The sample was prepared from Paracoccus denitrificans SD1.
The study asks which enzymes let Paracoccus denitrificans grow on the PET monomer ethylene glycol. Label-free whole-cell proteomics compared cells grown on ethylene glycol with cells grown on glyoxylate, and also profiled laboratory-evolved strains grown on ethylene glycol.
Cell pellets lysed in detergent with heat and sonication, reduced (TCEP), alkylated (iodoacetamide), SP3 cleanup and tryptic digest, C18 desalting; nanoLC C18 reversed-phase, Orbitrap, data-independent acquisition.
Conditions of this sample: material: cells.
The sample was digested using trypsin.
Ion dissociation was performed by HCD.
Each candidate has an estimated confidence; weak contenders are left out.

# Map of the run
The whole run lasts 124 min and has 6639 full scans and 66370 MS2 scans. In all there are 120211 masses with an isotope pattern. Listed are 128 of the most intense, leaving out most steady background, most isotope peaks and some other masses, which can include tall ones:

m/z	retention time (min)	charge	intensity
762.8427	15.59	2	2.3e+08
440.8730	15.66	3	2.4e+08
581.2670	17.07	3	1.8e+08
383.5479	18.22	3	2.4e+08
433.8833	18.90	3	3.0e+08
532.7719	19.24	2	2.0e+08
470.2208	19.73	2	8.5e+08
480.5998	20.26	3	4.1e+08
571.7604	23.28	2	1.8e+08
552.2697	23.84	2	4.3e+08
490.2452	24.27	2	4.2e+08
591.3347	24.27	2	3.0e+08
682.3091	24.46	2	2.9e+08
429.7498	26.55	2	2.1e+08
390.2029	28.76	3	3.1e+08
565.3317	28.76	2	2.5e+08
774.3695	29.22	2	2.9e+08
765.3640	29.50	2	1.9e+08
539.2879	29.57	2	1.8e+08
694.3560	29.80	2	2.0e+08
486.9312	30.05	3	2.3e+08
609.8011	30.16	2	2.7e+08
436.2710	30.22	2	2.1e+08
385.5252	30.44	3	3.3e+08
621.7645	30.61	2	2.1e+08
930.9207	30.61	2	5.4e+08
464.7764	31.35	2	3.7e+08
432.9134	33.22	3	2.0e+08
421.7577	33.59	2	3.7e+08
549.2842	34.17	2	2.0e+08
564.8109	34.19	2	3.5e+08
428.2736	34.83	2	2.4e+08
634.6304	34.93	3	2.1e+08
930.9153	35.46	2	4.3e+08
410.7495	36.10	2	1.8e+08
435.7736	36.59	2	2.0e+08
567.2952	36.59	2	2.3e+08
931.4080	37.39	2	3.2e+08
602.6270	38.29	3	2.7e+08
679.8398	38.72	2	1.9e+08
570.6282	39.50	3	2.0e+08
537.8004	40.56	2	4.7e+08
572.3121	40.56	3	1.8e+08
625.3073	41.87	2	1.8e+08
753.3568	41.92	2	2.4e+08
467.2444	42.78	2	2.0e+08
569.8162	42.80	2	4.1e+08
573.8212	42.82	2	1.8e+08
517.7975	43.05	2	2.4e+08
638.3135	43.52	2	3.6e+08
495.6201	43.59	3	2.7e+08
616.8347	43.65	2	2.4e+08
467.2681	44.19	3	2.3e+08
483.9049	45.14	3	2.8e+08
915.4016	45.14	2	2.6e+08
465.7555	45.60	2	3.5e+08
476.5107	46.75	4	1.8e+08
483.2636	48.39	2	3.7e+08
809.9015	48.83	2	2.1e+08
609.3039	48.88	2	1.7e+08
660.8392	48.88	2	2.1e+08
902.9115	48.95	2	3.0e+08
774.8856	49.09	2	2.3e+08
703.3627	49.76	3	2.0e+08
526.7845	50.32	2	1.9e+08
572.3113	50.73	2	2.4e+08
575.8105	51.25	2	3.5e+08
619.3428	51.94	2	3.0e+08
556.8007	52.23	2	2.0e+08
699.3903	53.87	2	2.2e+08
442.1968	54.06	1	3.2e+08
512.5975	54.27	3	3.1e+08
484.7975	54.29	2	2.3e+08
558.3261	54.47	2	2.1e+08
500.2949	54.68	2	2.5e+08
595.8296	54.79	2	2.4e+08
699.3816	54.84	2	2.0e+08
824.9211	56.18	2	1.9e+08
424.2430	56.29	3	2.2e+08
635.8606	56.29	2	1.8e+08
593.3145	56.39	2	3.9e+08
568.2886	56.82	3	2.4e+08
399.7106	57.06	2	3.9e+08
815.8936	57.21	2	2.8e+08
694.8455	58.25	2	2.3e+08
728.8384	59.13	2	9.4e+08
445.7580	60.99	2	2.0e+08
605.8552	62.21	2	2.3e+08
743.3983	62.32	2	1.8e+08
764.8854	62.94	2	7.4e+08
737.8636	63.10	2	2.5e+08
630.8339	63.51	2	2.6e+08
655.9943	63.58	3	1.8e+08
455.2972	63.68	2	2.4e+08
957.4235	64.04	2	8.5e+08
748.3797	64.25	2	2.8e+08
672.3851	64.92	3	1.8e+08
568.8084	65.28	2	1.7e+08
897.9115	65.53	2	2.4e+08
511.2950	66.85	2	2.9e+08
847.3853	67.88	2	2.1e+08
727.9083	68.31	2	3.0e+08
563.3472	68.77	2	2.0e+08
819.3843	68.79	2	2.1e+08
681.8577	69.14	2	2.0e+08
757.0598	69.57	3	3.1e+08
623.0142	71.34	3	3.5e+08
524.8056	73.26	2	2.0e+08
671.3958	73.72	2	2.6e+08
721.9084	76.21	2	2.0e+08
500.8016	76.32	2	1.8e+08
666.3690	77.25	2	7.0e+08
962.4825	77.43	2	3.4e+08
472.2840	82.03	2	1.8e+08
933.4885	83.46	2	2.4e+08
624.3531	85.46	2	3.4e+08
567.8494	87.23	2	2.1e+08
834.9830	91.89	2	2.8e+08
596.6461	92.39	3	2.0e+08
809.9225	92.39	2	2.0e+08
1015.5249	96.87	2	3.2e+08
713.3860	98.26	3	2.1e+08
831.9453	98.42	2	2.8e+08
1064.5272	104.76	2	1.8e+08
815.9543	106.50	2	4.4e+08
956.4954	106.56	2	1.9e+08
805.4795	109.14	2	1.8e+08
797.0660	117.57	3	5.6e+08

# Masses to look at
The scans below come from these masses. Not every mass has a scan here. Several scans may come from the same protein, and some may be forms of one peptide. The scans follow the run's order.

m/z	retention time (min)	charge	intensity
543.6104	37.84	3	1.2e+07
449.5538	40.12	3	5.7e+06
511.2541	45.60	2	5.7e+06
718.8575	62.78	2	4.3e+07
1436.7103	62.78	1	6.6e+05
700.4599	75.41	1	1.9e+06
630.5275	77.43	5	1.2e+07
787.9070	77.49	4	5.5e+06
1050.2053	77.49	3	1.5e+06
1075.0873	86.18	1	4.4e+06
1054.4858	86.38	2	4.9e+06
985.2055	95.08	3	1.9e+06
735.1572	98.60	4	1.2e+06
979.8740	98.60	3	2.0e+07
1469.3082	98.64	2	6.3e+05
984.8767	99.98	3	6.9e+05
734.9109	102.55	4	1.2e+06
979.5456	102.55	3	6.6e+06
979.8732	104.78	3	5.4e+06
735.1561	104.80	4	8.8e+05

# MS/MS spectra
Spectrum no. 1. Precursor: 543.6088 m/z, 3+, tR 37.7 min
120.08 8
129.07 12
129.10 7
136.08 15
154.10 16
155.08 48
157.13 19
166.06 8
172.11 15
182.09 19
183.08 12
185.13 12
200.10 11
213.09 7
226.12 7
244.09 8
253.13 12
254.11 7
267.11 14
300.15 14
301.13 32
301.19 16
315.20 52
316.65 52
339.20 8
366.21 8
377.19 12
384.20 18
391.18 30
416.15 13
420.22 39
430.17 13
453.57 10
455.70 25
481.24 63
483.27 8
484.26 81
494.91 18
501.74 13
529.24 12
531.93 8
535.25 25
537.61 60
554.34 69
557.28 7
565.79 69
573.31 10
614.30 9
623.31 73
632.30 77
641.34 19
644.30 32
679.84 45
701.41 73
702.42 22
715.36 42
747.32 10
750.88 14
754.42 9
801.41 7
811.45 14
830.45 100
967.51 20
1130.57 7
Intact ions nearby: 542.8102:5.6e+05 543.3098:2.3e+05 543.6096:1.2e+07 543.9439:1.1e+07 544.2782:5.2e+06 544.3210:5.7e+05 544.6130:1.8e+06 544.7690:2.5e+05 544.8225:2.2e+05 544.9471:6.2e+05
Proposed peptides:
1) QAALDYHEFPRPGK (99%)
Ions assigned:
* 301.19 = y3
* 554.34 = y5
* 701.41 = y6
* 830.45 = y7
* 967.51 = y8
* 484.26 = y8++
* 1130.57 = y9
* 565.79 = y9++
* 623.31 = y10++
* 679.84 = y11++
* 453.57 = y11+++
* 715.36 = y12++
* 750.88 = y13++
* 200.10 = b2
* 129.10 = y1-H2O
* 557.28 = y9-NH3++
* 614.30 = y10-H2O++
* 182.09 = b2-H2O
* 183.08 = b2-NH3
* 253.13 = b3-H2O
* 254.11 = b3-NH3
* 366.21 = b4-H2O
* 481.24 = b5-H2O
* 644.30 = b6-H2O
* 391.18 = b7-H2O++
* 455.70 = b8-H2O++
* 529.24 = b9-H2O++
* 172.11 = a2
* 537.61 = p-H2O+++
* 155.08 = internal PG
* 157.13 = internal AL-CO
* 185.13 = internal AL
* 267.11 = internal HE
* 300.15 = internal ALD
* 301.13 = internal YH
* 416.15 = internal DYH
* 430.17 = internal YHE
* 120.08 = imm F
* 136.08 = imm Y
Likely co-fragmented peptide: FVHVSAIGADPDSASR (3+, m/z 543.61): b3 384.20, y4 420.22, b4 483.27, y5 535.25, y6 632.30, b6 641.34, y7 747.32, b7 754.42, b8 811.45

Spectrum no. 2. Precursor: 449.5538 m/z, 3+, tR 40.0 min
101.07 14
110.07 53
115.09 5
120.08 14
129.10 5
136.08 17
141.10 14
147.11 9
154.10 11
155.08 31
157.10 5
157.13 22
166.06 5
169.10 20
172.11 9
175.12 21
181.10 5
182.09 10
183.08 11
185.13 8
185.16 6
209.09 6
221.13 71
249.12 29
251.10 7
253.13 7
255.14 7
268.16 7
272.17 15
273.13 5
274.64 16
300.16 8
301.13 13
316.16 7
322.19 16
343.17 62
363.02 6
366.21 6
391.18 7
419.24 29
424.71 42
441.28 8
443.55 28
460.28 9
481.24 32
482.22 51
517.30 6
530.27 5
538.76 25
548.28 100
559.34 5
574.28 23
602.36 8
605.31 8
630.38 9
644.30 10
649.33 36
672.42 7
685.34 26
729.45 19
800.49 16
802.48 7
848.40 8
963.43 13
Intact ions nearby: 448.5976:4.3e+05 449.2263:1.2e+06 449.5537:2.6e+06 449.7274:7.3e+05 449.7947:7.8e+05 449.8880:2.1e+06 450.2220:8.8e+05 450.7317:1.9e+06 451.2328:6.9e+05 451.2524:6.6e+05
Compared with scan 1, the neutral mass is about 282.16 Da lighter. Moved by the same mass, divided by the ion's charge: scan 1's y5 to 272.17 (y2 here), y6 to 419.24 (y3 here), y7 to 548.28 (y4 here), y8 to 685.34 (y5 here), y8++ to 343.17 (y5++ here).
Proposed peptides:
1) QAALDYHEFPR (99%)
Ions assigned:
* 175.12 = y1
* 272.17 = y2
* 419.24 = y3
* 548.28 = y4
* 274.64 = y4++
* 685.34 = y5
* 343.17 = y5++
* 848.40 = y6
* 424.71 = y6++
* 963.43 = y7
* 482.22 = y7++
* 538.76 = y8++
* 574.28 = y9++
* 255.14 = y2-NH3
* 530.27 = y4-H2O
* 182.09 = b2-H2O
* 183.08 = b2-NH3
* 253.13 = b3-H2O
* 366.21 = b4-H2O
* 481.24 = b5-H2O
* 644.30 = b6-H2O
* 391.18 = b7-H2O++
* 101.07 = a1
* 172.11 = a2
* 443.55 = p-H2O+++
* 157.13 = internal AL-CO
* 185.13 = internal AL
* 273.13 = internal YH-CO
* 300.16 = internal ALD
* 301.13 = internal YH
* 110.07 = imm H
* 120.08 = imm F
* 136.08 = imm Y

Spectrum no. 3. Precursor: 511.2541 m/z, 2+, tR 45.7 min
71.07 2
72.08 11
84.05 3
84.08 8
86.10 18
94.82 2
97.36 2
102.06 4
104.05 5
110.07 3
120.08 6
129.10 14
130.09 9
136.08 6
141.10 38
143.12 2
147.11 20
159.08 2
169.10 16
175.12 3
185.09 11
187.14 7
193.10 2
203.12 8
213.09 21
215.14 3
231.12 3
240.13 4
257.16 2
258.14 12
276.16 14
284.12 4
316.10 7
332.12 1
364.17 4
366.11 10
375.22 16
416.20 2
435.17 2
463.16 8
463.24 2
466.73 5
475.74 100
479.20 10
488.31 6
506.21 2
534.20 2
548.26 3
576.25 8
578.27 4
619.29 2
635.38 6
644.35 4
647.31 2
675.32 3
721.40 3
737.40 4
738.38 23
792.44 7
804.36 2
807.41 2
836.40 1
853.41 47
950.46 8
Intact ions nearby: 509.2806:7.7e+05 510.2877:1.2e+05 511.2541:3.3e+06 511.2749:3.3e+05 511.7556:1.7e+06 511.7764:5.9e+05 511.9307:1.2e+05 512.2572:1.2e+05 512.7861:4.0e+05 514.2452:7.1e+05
Proposed peptides:
1) APDCFIVEK (90%)
Ions assigned:
* 147.11 = y1
* 276.16 = y2
* 375.22 = y3
* 488.31 = y4
* 635.38 = y5
* 738.38 = y6
* 853.41 = y7
* 950.46 = y8
* 475.74 = y8++
* 169.10 = b2
* 284.12 = b3
* 534.20 = b5
* 129.10 = y1-H2O
* 130.09 = y1-NH3
* 258.14 = y2-H2O
* 466.73 = y8-H2O++
* 141.10 = a2
* 185.09 = internal PD-CO
* 213.09 = internal PD
* 316.10 = internal PDC
* 364.17 = internal CFI
* 366.11 = internal DCF
* 463.16 = internal PDCF
* 463.24 = internal CFIV
* 479.20 = internal DCFI
* 576.25 = internal PDCFI
* 675.32 = internal PDCFIV
* 72.08 = imm V
* 84.05 = imm E-H2O
* 84.08 = imm K-NH3
* 86.10 = imm L/I
* 102.06 = imm E
* 120.08 = imm F

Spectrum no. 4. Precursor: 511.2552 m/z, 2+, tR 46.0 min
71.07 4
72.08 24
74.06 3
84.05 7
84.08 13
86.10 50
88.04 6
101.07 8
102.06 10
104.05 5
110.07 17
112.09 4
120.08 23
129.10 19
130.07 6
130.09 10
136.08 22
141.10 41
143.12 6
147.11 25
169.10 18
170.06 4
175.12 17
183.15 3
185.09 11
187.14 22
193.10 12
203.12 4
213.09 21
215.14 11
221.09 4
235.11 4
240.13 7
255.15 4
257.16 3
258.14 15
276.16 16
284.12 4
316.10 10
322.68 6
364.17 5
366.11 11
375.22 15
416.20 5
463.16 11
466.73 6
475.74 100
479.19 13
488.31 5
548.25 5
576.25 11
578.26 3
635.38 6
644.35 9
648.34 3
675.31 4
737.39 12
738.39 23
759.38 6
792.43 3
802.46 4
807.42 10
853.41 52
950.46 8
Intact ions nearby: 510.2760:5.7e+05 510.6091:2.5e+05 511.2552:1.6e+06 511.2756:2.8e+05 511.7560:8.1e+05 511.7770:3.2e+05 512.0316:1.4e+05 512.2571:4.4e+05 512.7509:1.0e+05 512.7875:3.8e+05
Same precursor as scan 3 and at about the same time. Shared peaks include that scan's y2, y3, y4, y5, y6, y7, y8 and y8++.
Proposed peptides:
1) APDCFIVEK (90%)
Ions assigned:
* 147.11 = y1
* 276.16 = y2
* 375.22 = y3
* 488.31 = y4
* 635.38 = y5
* 738.39 = y6
* 853.41 = y7
* 950.46 = y8
* 475.74 = y8++
* 169.10 = b2
* 284.12 = b3
* 129.10 = y1-H2O
* 130.09 = y1-NH3
* 258.14 = y2-H2O
* 466.73 = y8-H2O++
* 141.10 = a2
* 185.09 = internal PD-CO
* 213.09 = internal PD
* 316.10 = internal PDC
* 364.17 = internal CFI
* 366.11 = internal DCF
* 463.16 = internal PDCF
* 479.19 = internal DCFI
* 576.25 = internal PDCFI
* 72.08 = imm V
* 84.05 = imm E-H2O
* 84.08 = imm K-NH3
* 86.10 = imm L/I
* 88.04 = imm D
* 102.06 = imm E
* 120.08 = imm F

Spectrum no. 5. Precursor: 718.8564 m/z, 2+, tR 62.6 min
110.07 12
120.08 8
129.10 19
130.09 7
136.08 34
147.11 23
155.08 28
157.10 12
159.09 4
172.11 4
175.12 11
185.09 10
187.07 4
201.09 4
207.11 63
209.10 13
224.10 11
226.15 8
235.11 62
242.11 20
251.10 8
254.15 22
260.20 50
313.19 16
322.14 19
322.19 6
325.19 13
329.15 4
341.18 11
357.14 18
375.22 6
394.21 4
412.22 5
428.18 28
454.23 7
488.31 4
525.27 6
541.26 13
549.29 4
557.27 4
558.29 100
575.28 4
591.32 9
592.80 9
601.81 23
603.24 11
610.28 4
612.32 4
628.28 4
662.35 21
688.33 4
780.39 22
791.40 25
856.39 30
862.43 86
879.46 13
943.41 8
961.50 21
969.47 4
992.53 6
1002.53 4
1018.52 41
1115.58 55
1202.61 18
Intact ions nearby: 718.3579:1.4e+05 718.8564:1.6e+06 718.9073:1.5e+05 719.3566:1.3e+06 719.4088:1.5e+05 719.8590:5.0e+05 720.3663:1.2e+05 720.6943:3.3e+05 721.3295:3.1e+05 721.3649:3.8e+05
Proposed peptides:
1) AYSPGVAEACLDIK (90%)
Ions assigned:
* 147.11 = y1
* 260.20 = y2
* 375.22 = y3
* 488.31 = y4
* 591.32 = y5
* 662.35 = y6
* 791.40 = y7
* 862.43 = y8
* 961.50 = y9
* 1018.52 = y10
* 1115.58 = y11
* 558.29 = y11++
* 1202.61 = y12
* 601.81 = y12++
* 235.11 = b2
* 322.14 = b3
* 575.28 = b6
* 129.10 = y1-H2O
* 130.09 = y1-NH3
* 549.29 = y11-H2O++
* 592.80 = y12-H2O++
* 557.27 = b6-H2O
* 207.11 = a2
* 155.08 = internal PG
* 157.10 = internal GV
* 185.09 = internal SP
* 201.09 = internal AE
* 224.10 = internal SPG-H2O
* 242.11 = internal SPG
* 251.10 = internal YS
* 254.15 = internal PGV
* 325.19 = internal PGVA
* 341.18 = internal SPGV
* 454.23 = internal PGVAE
* 136.08 = imm Y

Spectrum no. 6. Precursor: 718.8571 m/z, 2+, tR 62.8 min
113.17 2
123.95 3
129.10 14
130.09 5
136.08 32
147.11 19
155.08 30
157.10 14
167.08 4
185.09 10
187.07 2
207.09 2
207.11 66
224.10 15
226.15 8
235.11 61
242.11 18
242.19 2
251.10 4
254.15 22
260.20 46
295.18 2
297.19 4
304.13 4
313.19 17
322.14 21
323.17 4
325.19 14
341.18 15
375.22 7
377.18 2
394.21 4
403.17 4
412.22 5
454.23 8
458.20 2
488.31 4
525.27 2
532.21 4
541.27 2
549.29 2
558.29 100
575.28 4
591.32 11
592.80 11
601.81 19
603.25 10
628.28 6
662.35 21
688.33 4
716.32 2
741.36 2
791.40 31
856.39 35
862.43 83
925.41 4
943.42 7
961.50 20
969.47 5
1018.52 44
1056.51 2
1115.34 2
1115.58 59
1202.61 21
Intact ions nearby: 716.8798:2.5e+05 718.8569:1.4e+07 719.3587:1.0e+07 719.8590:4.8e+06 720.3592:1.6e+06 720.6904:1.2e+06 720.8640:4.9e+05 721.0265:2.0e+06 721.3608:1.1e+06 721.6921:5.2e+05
The same precursor as scan 5 and at about the same time. Shared peaks include scan 5's y7, y8, y9, y10, y11, y11++, y12 and y12++.
Proposed peptides:
1) AYSPGVAEACLDIK (90%)
Ions assigned:
* 147.11 = y1
* 260.20 = y2
* 375.22 = y3
* 488.31 = y4
* 591.32 = y5
* 662.35 = y6
* 791.40 = y7
* 862.43 = y8
* 961.50 = y9
* 1018.52 = y10
* 1115.58 = y11
* 558.29 = y11++
* 1202.61 = y12
* 601.81 = y12++
* 235.11 = b2
* 322.14 = b3
* 575.28 = b6
* 129.10 = y1-H2O
* 130.09 = y1-NH3
* 242.19 = y2-H2O
* 549.29 = y11-H2O++
* 592.80 = y12-H2O++
* 304.13 = b3-H2O
* 458.20 = b5-H2O
* 207.11 = a2
* 155.08 = internal PG
* 157.10 = internal GV
* 167.08 = internal SP-H2O
* 185.09 = internal SP
* 224.10 = internal SPG-H2O
* 242.11 = internal SPG
* 251.10 = internal YS
* 254.15 = internal PGV
* 325.19 = internal PGVA
* 341.18 = internal SPGV
* 403.17 = internal ACLD
* 454.23 = internal PGVAE
* 525.27 = internal PGVAEA
* 136.08 = imm Y

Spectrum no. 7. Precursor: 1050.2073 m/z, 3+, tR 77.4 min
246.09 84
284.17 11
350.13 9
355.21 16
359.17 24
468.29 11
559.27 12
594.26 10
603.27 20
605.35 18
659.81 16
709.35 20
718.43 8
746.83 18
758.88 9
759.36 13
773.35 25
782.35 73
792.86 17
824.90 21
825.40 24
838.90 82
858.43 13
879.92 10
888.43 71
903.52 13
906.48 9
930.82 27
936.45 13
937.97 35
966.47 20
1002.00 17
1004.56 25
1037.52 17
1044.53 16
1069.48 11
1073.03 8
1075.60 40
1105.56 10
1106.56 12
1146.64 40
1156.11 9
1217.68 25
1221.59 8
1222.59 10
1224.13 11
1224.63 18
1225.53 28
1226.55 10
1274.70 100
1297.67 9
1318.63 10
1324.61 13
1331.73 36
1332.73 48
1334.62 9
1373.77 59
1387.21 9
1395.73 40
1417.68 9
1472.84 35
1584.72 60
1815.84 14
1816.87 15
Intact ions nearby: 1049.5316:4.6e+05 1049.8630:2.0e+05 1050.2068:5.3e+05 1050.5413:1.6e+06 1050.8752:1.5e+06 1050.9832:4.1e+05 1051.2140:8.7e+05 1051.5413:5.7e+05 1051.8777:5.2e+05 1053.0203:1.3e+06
Proposed peptides:
1) MNIPVFHDDQHGTAIVVGAAATNALHIAHK (99%)
Ions assigned:
* 284.17 = y2
* 355.21 = y3
* 468.29 = y4
* 605.35 = y5
* 718.43 = y6
* 903.52 = y8
* 1004.56 = y9
* 1075.60 = y10
* 1146.64 = y11
* 1217.68 = y12
* 1274.70 = y13
* 1373.77 = y14
* 1472.84 = y15
* 1224.13 = y24++
* 1297.67 = y25++
* 1395.73 = y27++
* 930.82 = y27+++
* 246.09 = b2
* 359.17 = b3
* 1069.48 = b9
* 746.83 = b13++
* 782.35 = b14++
* 838.90 = b15++
* 888.43 = b16++
* 937.97 = b17++
* 966.47 = b18++
* 1002.00 = b19++
* 1037.52 = b20++
* 1073.03 = b21++
* 1387.21 = y27-NH3++
* 936.45 = b8-H2O
* 773.35 = b14-H2O++
* 879.92 = b16-NH3++
* 1044.53 = p-NH3+++
* 1224.63 = y24++ M+1

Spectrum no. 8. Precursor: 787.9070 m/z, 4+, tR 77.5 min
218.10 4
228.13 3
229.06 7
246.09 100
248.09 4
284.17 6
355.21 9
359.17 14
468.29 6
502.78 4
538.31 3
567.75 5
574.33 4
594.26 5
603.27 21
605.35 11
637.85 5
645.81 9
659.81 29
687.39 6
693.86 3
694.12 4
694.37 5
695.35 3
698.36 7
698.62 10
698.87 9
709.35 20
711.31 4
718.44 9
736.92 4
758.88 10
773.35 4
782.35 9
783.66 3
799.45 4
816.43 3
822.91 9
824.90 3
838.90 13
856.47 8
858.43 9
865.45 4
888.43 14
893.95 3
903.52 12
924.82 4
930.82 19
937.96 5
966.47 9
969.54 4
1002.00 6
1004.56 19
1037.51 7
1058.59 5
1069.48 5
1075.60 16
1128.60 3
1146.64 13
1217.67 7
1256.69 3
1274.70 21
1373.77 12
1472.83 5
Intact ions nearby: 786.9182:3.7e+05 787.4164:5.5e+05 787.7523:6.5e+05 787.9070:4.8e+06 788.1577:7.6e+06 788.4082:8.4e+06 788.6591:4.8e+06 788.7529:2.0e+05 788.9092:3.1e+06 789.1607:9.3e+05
The same neutral mass as scan 7, at another charge and at about the same time. Shared peaks include that scan's y9, y10, y11, y12, y13, y14, y15 and y27+++.
Proposed peptides:
1) MNIPVFHDDQHGTAIVVGAAATNALHIAHK (99%)
Ions assigned:
* 284.17 = y2
* 355.21 = y3
* 468.29 = y4
* 605.35 = y5
* 718.44 = y6
* 903.52 = y8
* 1004.56 = y9
* 502.78 = y9++
* 1075.60 = y10
* 1146.64 = y11
* 1217.67 = y12
* 1274.70 = y13
* 637.85 = y13++
* 1373.77 = y14
* 687.39 = y14++
* 1472.83 = y15
* 736.92 = y15++
* 816.43 = y24+++
* 865.45 = y25+++
* 930.82 = y27+++
* 698.36 = y27++++
* 246.09 = b2
* 359.17 = b3
* 1069.48 = b9
* 782.35 = b14++
* 838.90 = b15++
* 888.43 = b16++
* 937.96 = b17++
* 966.47 = b18++
* 1002.00 = b19++
* 1037.51 = b20++
* 1256.69 = y13-H2O
* 229.06 = b2-NH3
* 773.35 = b14-H2O++
* 218.10 = a2
* 228.13 = internal NI
* 711.31 = internal PVFHDD
* 698.62 = y27++++ M+1
* 698.87 = y27++++ M+2

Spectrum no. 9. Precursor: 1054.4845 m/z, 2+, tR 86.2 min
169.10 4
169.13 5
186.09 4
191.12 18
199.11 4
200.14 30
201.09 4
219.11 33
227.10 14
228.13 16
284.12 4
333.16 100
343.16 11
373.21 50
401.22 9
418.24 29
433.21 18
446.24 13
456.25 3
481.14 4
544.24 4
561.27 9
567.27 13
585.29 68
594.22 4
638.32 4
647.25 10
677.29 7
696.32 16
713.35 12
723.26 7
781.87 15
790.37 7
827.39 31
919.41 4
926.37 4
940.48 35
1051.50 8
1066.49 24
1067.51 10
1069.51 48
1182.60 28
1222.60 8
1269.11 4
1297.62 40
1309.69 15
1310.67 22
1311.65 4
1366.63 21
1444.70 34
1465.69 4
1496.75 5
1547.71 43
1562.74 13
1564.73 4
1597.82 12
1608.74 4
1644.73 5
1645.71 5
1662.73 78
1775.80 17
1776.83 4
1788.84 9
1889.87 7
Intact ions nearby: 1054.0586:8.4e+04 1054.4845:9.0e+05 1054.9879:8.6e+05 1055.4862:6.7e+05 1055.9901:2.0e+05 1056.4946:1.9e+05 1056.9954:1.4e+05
Proposed peptides:
1) FANIDCFDIELNQPDPEK (90%)
Ions assigned:
* 373.21 = y3
* 585.29 = y5
* 713.35 = y6
* 827.39 = y7
* 940.48 = y8
* 1069.51 = y9
* 1182.60 = y10
* 1297.62 = y11
* 1444.70 = y12
* 1547.71 = y13
* 1662.73 = y14
* 1775.80 = y15
* 1889.87 = y16
* 219.11 = b2
* 333.16 = b3
* 446.24 = b4
* 561.27 = b5
* 926.37 = b8
* 567.27 = y5-H2O
* 696.32 = y6-NH3
* 1051.50 = y9-H2O
* 1644.73 = y14-H2O
* 1645.71 = y14-NH3
* 544.24 = b5-NH3
* 647.25 = b6-NH3
* 191.12 = a2
* 418.24 = a4
* 186.09 = internal AN
* 199.11 = internal PE-CO
* 200.14 = internal NI-CO
* 227.10 = internal PE
* 228.13 = internal NI
* 343.16 = internal NID
* 481.14 = internal DCFD

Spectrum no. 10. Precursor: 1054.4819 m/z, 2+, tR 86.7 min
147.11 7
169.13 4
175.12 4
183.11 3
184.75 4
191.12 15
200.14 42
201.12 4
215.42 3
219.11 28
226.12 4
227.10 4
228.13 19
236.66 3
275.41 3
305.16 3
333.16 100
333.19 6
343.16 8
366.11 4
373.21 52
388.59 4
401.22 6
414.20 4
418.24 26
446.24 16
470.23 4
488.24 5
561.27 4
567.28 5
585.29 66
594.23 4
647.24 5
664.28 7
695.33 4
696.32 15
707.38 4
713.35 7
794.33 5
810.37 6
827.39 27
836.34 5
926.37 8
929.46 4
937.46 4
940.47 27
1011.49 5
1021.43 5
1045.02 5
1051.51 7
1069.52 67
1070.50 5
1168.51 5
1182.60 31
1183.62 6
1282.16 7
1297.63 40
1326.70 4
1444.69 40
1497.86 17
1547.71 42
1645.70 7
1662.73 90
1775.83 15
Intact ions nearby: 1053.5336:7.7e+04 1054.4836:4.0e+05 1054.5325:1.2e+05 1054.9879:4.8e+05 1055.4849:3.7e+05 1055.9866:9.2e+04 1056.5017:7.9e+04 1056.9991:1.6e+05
The same precursor as scan 9. The peaks in common include scan 9's y8, y9, y10, y11, y12, y13, y14 and y15.
Proposed peptides:
1) FANIDCFDIELNQPDPEK (90%)
Ions assigned:
* 147.11 = y1
* 373.21 = y3
* 488.24 = y4
* 585.29 = y5
* 713.35 = y6
* 827.39 = y7
* 940.47 = y8
* 1069.52 = y9
* 1182.60 = y10
* 1297.63 = y11
* 1444.69 = y12
* 1547.71 = y13
* 1662.73 = y14
* 1775.83 = y15
* 219.11 = b2
* 333.16 = b3
* 446.24 = b4
* 561.27 = b5
* 664.28 = b6
* 926.37 = b8
* 1168.51 = b10
* 470.23 = y4-H2O
* 567.28 = y5-H2O
* 695.33 = y6-H2O
* 696.32 = y6-NH3
* 810.37 = y7-NH3
* 1051.51 = y9-H2O
* 1645.70 = y14-NH3
* 647.24 = b6-NH3
* 794.33 = b7-NH3
* 1021.43 = b9-H2O
* 191.12 = a2
* 305.16 = a3
* 418.24 = a4
* 200.14 = internal NI-CO
* 226.12 = internal QP
* 227.10 = internal PE
* 228.13 = internal NI
* 343.16 = internal NID
* 366.11 = internal DCF
* 414.20 = internal ANID

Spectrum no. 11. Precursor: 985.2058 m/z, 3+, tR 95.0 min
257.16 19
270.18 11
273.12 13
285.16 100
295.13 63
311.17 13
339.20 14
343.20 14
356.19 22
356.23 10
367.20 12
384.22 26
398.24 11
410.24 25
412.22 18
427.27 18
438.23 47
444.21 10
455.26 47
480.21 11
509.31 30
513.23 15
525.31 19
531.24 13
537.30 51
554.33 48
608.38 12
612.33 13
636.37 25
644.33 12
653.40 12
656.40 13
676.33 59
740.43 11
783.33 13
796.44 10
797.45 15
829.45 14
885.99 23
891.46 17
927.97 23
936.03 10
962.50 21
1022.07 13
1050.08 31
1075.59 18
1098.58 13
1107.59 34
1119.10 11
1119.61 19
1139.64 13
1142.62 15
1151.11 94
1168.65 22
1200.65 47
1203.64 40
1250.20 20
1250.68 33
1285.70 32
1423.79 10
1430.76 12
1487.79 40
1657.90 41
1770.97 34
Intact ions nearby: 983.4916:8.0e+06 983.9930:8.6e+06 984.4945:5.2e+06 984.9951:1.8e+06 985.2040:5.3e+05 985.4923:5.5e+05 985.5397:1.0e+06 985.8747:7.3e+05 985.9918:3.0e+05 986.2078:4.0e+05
Proposed peptides:
1) GNLVAVVSN(deam)GTAVLGLGNIGALASKPVM(ox)EGK (95%)
Ions assigned:
* 480.21 = y4
* 676.33 = y6
* 891.46 = y8
* 962.50 = y9
* 1075.59 = y10
* 1203.64 = y12
* 1430.76 = y14
* 1487.79 = y15
* 1657.90 = y17
* 829.45 = y17++
* 1770.97 = y18
* 885.99 = y18++
* 1050.08 = y22++
* 1107.59 = y23++
* 1151.11 = y24++
* 1200.65 = y25++
* 1285.70 = y27++
* 285.16 = b3
* 384.22 = b4
* 455.26 = b5
* 554.33 = b6
* 653.40 = b7
* 740.43 = b8
* 1139.64 = b25++
* 612.33 = y6-CH4SO
* 1423.79 = y15-CH4SO
* 797.45 = y17-CH4SO++
* 1098.58 = y23-H2O++
* 1168.65 = y25-CH4SO++
* 367.20 = b4-NH3
* 438.23 = b5-NH3
* 537.30 = b6-NH3
* 636.37 = b7-NH3
* 257.16 = a3
* 356.23 = a4
* 427.27 = a5
* 270.18 = internal VAV
* 343.20 = internal ALAS
* 356.19 = internal NIGA

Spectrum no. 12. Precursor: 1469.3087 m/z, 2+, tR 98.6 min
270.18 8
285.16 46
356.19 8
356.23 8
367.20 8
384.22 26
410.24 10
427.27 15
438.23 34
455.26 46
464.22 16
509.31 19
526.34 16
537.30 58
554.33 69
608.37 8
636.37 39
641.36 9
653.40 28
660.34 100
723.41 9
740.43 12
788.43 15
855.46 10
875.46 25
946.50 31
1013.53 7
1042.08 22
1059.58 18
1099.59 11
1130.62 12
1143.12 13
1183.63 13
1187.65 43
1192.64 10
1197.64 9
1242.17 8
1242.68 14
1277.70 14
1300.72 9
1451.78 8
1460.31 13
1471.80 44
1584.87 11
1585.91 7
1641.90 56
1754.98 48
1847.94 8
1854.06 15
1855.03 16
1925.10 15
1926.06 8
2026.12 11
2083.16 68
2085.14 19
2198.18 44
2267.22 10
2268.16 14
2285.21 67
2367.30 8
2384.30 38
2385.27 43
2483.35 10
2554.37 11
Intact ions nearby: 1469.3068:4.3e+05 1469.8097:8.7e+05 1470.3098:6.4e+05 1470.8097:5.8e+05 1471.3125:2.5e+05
Against scan 11, this peptide measures about 15.99 Da lighter. Recurring here: that scan's b3, b4, b5, b6, b7 and b8. Moved by the same mass: that scan's y4 to 464.22, y6 to 660.34, y8 to 875.46, y9 to 946.50, y10 to 1059.58.
Proposed peptides:
1) GNLVAVVSN(deam)GTAVLGLGNIGALASKPVMEGK (99%)
Ions assigned:
* 464.22 = y4
* 660.34 = y6
* 788.43 = y7
* 875.46 = y8
* 946.50 = y9
* 1059.58 = y10
* 1130.62 = y11
* 1187.65 = y12
* 1300.72 = y13
* 1471.80 = y15
* 1584.87 = y16
* 1641.90 = y17
* 1754.98 = y18
* 1854.06 = y19
* 1925.10 = y20
* 2026.12 = y21
* 2083.16 = y22
* 1042.08 = y22++
* 2198.18 = y23
* 1099.59 = y23++
* 2285.21 = y24
* 1143.12 = y24++
* 2384.30 = y25
* 1192.64 = y25++
* 2483.35 = y26
* 1242.17 = y26++
* 2554.37 = y27
* 1277.70 = y27++
* 285.16 = b3
* 384.22 = b4
* 455.26 = b5
* 554.33 = b6
* 653.40 = b7
* 740.43 = b8
* 855.46 = b9
* 1013.53 = b11
* 1183.63 = b13
* 2267.22 = y24-H2O
* 2268.16 = y24-NH3
* 367.20 = b4-NH3
* 438.23 = b5-NH3
* 537.30 = b6-NH3
* 636.37 = b7-NH3
* 723.41 = b8-NH3
* 356.23 = a4
* 427.27 = a5
* 526.34 = a6
* 1460.31 = p-H2O++
* 270.18 = internal VAV
* 356.19 = internal NIGA
* 1242.68 = y26++ M+1

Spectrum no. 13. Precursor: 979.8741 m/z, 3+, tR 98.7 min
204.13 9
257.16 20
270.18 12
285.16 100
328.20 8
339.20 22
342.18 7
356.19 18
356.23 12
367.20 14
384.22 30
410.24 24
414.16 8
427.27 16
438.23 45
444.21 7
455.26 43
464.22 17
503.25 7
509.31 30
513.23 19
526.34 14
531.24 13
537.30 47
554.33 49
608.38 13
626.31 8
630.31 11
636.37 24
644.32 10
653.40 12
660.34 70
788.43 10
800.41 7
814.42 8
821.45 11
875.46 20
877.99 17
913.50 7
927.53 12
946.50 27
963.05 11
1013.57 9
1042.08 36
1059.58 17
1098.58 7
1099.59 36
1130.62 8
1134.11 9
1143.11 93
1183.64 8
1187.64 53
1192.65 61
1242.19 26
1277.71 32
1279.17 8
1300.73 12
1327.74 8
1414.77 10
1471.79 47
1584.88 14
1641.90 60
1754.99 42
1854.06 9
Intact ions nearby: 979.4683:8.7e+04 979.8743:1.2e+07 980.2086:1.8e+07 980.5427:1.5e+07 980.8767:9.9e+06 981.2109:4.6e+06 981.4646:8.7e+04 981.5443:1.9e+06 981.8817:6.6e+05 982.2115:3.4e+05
Same neutral mass as scan 12, at another charge and at about the same time. Shared peaks include scan 12's y18, y19, y22++, y23++, y24++, y25++, y26++ and y27++.
Proposed peptides:
1) GNLVAVVSN(deam)GTAVLGLGNIGALASKPVMEGK (98%)
Ions assigned:
* 204.13 = y2
* 464.22 = y4
* 660.34 = y6
* 788.43 = y7
* 875.46 = y8
* 946.50 = y9
* 1059.58 = y10
* 1130.62 = y11
* 1187.64 = y12
* 1300.73 = y13
* 1414.77 = y14
* 1471.79 = y15
* 1584.88 = y16
* 1641.90 = y17
* 821.45 = y17++
* 1754.99 = y18
* 877.99 = y18++
* 1854.06 = y19
* 927.53 = y19++
* 963.05 = y20++
* 1013.57 = y21++
* 1042.08 = y22++
* 1099.59 = y23++
* 1143.11 = y24++
* 1192.65 = y25++
* 1242.19 = y26++
* 1277.71 = y27++
* 285.16 = b3
* 384.22 = b4
* 455.26 = b5
* 554.33 = b6
* 653.40 = b7
* 1183.64 = b13
* 1134.11 = y24-H2O++
* 367.20 = b4-NH3
* 537.30 = b6-NH3
* 636.37 = b7-NH3
* 257.16 = a3
* 356.23 = a4
* 427.27 = a5
* 526.34 = a6
* 270.18 = internal VAV
* 342.18 = internal GLGN
* 356.19 = internal NIGA

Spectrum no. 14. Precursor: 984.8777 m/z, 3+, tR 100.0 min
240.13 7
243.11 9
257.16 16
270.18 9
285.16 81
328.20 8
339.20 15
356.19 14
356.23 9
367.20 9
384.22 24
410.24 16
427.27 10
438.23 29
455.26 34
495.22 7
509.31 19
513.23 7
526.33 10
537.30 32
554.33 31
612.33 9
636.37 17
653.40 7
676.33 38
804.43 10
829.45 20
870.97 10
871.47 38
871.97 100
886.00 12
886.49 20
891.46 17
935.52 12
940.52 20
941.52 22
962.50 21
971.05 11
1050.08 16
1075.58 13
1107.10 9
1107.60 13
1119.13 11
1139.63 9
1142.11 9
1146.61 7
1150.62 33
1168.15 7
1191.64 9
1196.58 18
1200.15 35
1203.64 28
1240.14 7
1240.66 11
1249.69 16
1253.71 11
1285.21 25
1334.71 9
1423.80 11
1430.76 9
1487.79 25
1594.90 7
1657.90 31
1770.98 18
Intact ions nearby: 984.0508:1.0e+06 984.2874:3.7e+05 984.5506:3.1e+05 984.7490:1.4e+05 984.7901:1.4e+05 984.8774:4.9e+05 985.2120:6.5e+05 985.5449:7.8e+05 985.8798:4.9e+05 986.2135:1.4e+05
Compared with scan 11, the neutral mass is about 0.98 Da lighter. Recurring here: scan 11's y12, y14, y15, y17, y17++, y18, y18++ and y22++. Moved by the same mass, divided by the ion's charge: scan 11's y23++ to 1107.10, y24++ to 1150.62, y25++ to 1200.15, y27++ to 1285.21.
Proposed peptides:
1) GNLVAVVSNGTAVLGLGNIGALASKPVM(ox)EGK (98%)
Ions assigned:
* 676.33 = y6
* 804.43 = y7
* 891.46 = y8
* 962.50 = y9
* 1075.58 = y10
* 1146.61 = y11
* 1203.64 = y12
* 1430.76 = y14
* 1487.79 = y15
* 1657.90 = y17
* 829.45 = y17++
* 1770.98 = y18
* 886.00 = y18++
* 935.52 = y19++
* 971.05 = y20++
* 1050.08 = y22++
* 1107.10 = y23++
* 1150.62 = y24++
* 1200.15 = y25++
* 1249.69 = y26++
* 1285.21 = y27++
* 285.16 = b3
* 384.22 = b4
* 455.26 = b5
* 554.33 = b6
* 653.40 = b7
* 612.33 = y6-CH4SO
* 1142.11 = y24-NH3++
* 1168.15 = y25-CH4SO++
* 1191.64 = y25-NH3++
* 367.20 = b4-NH3
* 438.23 = b5-NH3
* 537.30 = b6-NH3
* 636.37 = b7-NH3
* 257.16 = a3
* 356.23 = a4
* 427.27 = a5
* 526.33 = a6
* 270.18 = internal VAV
* 356.19 = internal NIGA
* 886.49 = y18++ M+1
* 1107.60 = y23++ M+1

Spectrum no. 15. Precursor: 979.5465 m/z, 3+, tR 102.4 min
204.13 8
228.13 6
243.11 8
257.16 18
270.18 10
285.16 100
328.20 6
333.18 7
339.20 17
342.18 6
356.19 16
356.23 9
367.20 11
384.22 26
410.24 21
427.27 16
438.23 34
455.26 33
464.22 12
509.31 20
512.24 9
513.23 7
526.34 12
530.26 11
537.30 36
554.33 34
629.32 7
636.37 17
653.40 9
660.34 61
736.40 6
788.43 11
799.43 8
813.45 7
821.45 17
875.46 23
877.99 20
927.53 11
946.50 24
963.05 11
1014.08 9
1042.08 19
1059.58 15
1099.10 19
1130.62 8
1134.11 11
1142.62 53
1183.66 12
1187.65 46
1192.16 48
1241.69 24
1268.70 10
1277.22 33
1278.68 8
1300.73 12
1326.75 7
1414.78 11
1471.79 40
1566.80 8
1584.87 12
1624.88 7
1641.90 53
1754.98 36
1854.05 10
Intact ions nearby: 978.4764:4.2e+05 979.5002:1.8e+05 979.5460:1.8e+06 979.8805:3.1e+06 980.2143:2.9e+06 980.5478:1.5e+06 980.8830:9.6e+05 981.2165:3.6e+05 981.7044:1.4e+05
Against scan 13, the neutral mass is about 0.98 Da lighter. Shared peaks include scan 13's y17, y17++, y18, y18++, y19, y19++, y20++ and y22++. Shifted by that mass, divided by the ion's charge: that scan's y23++ to 1099.10, y24++ to 1142.62, y25++ to 1192.16, y26++ to 1241.69, y27++ to 1277.22.
Proposed peptides:
1) GNLVAVVSNGTAVLGLGNIGALASKPVMEGK (99%)
Ions assigned:
* 204.13 = y2
* 333.18 = y3
* 464.22 = y4
* 660.34 = y6
* 788.43 = y7
* 875.46 = y8
* 946.50 = y9
* 1059.58 = y10
* 1130.62 = y11
* 1187.65 = y12
* 1300.73 = y13
* 1414.78 = y14
* 1471.79 = y15
* 736.40 = y15++
* 1584.87 = y16
* 1641.90 = y17
* 821.45 = y17++
* 1754.98 = y18
* 877.99 = y18++
* 1854.05 = y19
* 927.53 = y19++
* 963.05 = y20++
* 1042.08 = y22++
* 1099.10 = y23++
* 1142.62 = y24++
* 1192.16 = y25++
* 1241.69 = y26++
* 1277.22 = y27++
* 1326.75 = y28++
* 285.16 = b3
* 384.22 = b4
* 455.26 = b5
* 554.33 = b6
* 653.40 = b7
* 1624.88 = y17-NH3
* 1134.11 = y24-NH3++
* 1268.70 = y27-NH3++
* 367.20 = b4-NH3
* 537.30 = b6-NH3
* 636.37 = b7-NH3
* 257.16 = a3
* 356.23 = a4
* 427.27 = a5
* 526.34 = a6
* 228.13 = internal NL
* 270.18 = internal VAV
* 342.18 = internal GLGN
* 356.19 = internal NIGA

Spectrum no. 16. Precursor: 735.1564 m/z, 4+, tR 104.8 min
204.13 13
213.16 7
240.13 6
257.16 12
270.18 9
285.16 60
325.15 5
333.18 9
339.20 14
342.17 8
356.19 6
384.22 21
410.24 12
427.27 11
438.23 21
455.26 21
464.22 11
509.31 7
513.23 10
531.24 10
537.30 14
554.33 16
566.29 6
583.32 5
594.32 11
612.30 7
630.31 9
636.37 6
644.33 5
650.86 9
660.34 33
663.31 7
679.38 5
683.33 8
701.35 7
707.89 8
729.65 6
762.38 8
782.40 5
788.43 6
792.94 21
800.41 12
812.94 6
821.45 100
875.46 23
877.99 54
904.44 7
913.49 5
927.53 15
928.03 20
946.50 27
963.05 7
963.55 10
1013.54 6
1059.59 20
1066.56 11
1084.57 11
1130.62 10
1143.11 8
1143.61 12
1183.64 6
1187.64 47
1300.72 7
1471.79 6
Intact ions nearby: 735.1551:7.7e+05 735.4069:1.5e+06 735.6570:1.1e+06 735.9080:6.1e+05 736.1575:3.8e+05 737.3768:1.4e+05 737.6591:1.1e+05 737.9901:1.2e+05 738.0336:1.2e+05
Same neutral mass as scan 13, at another charge, but 6 min later. Shared peaks include that scan's y12, y13, y15, y17++, y18++, y19++, y20++ and y24++.
Proposed peptides:
1) GNLVAVVSN(deam)GTAVLGLGNIGALASKPVMEGK (90%)
Ions assigned:
* 204.13 = y2
* 333.18 = y3
* 464.22 = y4
* 660.34 = y6
* 788.43 = y7
* 875.46 = y8
* 438.23 = y8++
* 946.50 = y9
* 1059.59 = y10
* 1130.62 = y11
* 1187.64 = y12
* 594.32 = y12++
* 1300.72 = y13
* 650.86 = y13++
* 707.89 = y14++
* 1471.79 = y15
* 792.94 = y16++
* 821.45 = y17++
* 877.99 = y18++
* 927.53 = y19++
* 963.05 = y20++
* 1143.11 = y24++
* 285.16 = b3
* 384.22 = b4
* 455.26 = b5
* 554.33 = b6
* 1084.57 = b12
* 1183.64 = b13
* 812.94 = y17-NH3++
* 537.30 = b6-NH3
* 636.37 = b7-NH3
* 1066.56 = b12-H2O
* 257.16 = a3
* 427.27 = a5
* 213.16 = internal LV
* 270.18 = internal VAV
* 342.17 = internal GLGN
* 356.19 = internal NIGA
* 928.03 = y19++ M+1
* 963.55 = y20++ M+1
* 1143.61 = y24++ M+1

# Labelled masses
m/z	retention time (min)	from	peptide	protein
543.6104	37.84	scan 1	QAALDYHEFPRPGK	Malate dehydrogenase (Oxaloacetate-decarboxylating) (NADP(+))., Phosphate acetyltransferase (A1B472)
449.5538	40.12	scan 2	QAALDYHEFPR	Malate dehydrogenase (Oxaloacetate-decarboxylating) (NADP(+))., Phosphate acetyltransferase (A1B472)
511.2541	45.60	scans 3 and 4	APDCFIVEK	Malate dehydrogenase (Oxaloacetate-decarboxylating) (NADP(+))., Phosphate acetyltransferase (A1B472)
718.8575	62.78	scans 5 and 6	AYSPGVAEACLDIK	Malate dehydrogenase (Oxaloacetate-decarboxylating) (NADP(+))., Phosphate acetyltransferase (A1B472)
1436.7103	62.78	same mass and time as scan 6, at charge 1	AYSPGVAEACLDIK	Malate dehydrogenase (Oxaloacetate-decarboxylating) (NADP(+))., Phosphate acetyltransferase (A1B472)
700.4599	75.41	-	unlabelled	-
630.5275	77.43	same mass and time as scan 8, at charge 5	MNIPVFHDDQHGTAIVVGAAATNALHIAHK	Malate dehydrogenase (Oxaloacetate-decarboxylating) (NADP(+))., Phosphate acetyltransferase (A1B472)
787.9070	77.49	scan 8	MNIPVFHDDQHGTAIVVGAAATNALHIAHK	Malate dehydrogenase (Oxaloacetate-decarboxylating) (NADP(+))., Phosphate acetyltransferase (A1B472)
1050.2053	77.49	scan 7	MNIPVFHDDQHGTAIVVGAAATNALHIAHK	Malate dehydrogenase (Oxaloacetate-decarboxylating) (NADP(+))., Phosphate acetyltransferase (A1B472)
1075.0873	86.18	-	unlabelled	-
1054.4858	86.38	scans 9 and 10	FANIDCFDIELNQPDPEK	Malate dehydrogenase (Oxaloacetate-decarboxylating) (NADP(+))., Phosphate acetyltransferase (A1B472)
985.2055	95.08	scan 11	GNLVAVVSN(deam)GTAVLGLGNIGALASKPVM(ox)EGK	Malate dehydrogenase (Oxaloacetate-decarboxylating) (NADP(+))., Phosphate acetyltransferase (A1B472)
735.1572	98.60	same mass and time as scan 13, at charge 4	GNLVAVVSN(deam)GTAVLGLGNIGALASKPVMEGK	Malate dehydrogenase (Oxaloacetate-decarboxylating) (NADP(+))., Phosphate acetyltransferase (A1B472)
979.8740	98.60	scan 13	GNLVAVVSN(deam)GTAVLGLGNIGALASKPVMEGK	Malate dehydrogenase (Oxaloacetate-decarboxylating) (NADP(+))., Phosphate acetyltransferase (A1B472)
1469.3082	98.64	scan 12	GNLVAVVSN(deam)GTAVLGLGNIGALASKPVMEGK	Malate dehydrogenase (Oxaloacetate-decarboxylating) (NADP(+))., Phosphate acetyltransferase (A1B472)
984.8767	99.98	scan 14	GNLVAVVSNGTAVLGLGNIGALASKPVM(ox)EGK	Malate dehydrogenase (Oxaloacetate-decarboxylating) (NADP(+))., Phosphate acetyltransferase (A1B472)
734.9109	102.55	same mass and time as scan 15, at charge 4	GNLVAVVSNGTAVLGLGNIGALASKPVMEGK	Malate dehydrogenase (Oxaloacetate-decarboxylating) (NADP(+))., Phosphate acetyltransferase (A1B472)
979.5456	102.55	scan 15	GNLVAVVSNGTAVLGLGNIGALASKPVMEGK	Malate dehydrogenase (Oxaloacetate-decarboxylating) (NADP(+))., Phosphate acetyltransferase (A1B472)
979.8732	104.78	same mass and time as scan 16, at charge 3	GNLVAVVSN(deam)GTAVLGLGNIGALASKPVMEGK	Malate dehydrogenase (Oxaloacetate-decarboxylating) (NADP(+))., Phosphate acetyltransferase (A1B472)
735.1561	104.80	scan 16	GNLVAVVSN(deam)GTAVLGLGNIGALASKPVMEGK	Malate dehydrogenase (Oxaloacetate-decarboxylating) (NADP(+))., Phosphate acetyltransferase (A1B472)

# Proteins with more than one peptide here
- Scans 1, 2, 3, 4, 5, 6, 7, 8, 9, 10, 11, 12, 13, 14, 15 and 16: 7 peptides of Malate dehydrogenase (Oxaloacetate-decarboxylating) (NADP(+))., Phosphate acetyltransferase (Pden_2224, A1B472). These scans cover residues 11-24, 42-55, 68-98, 105-122, 144-152 and 158-187 of its 759 residues.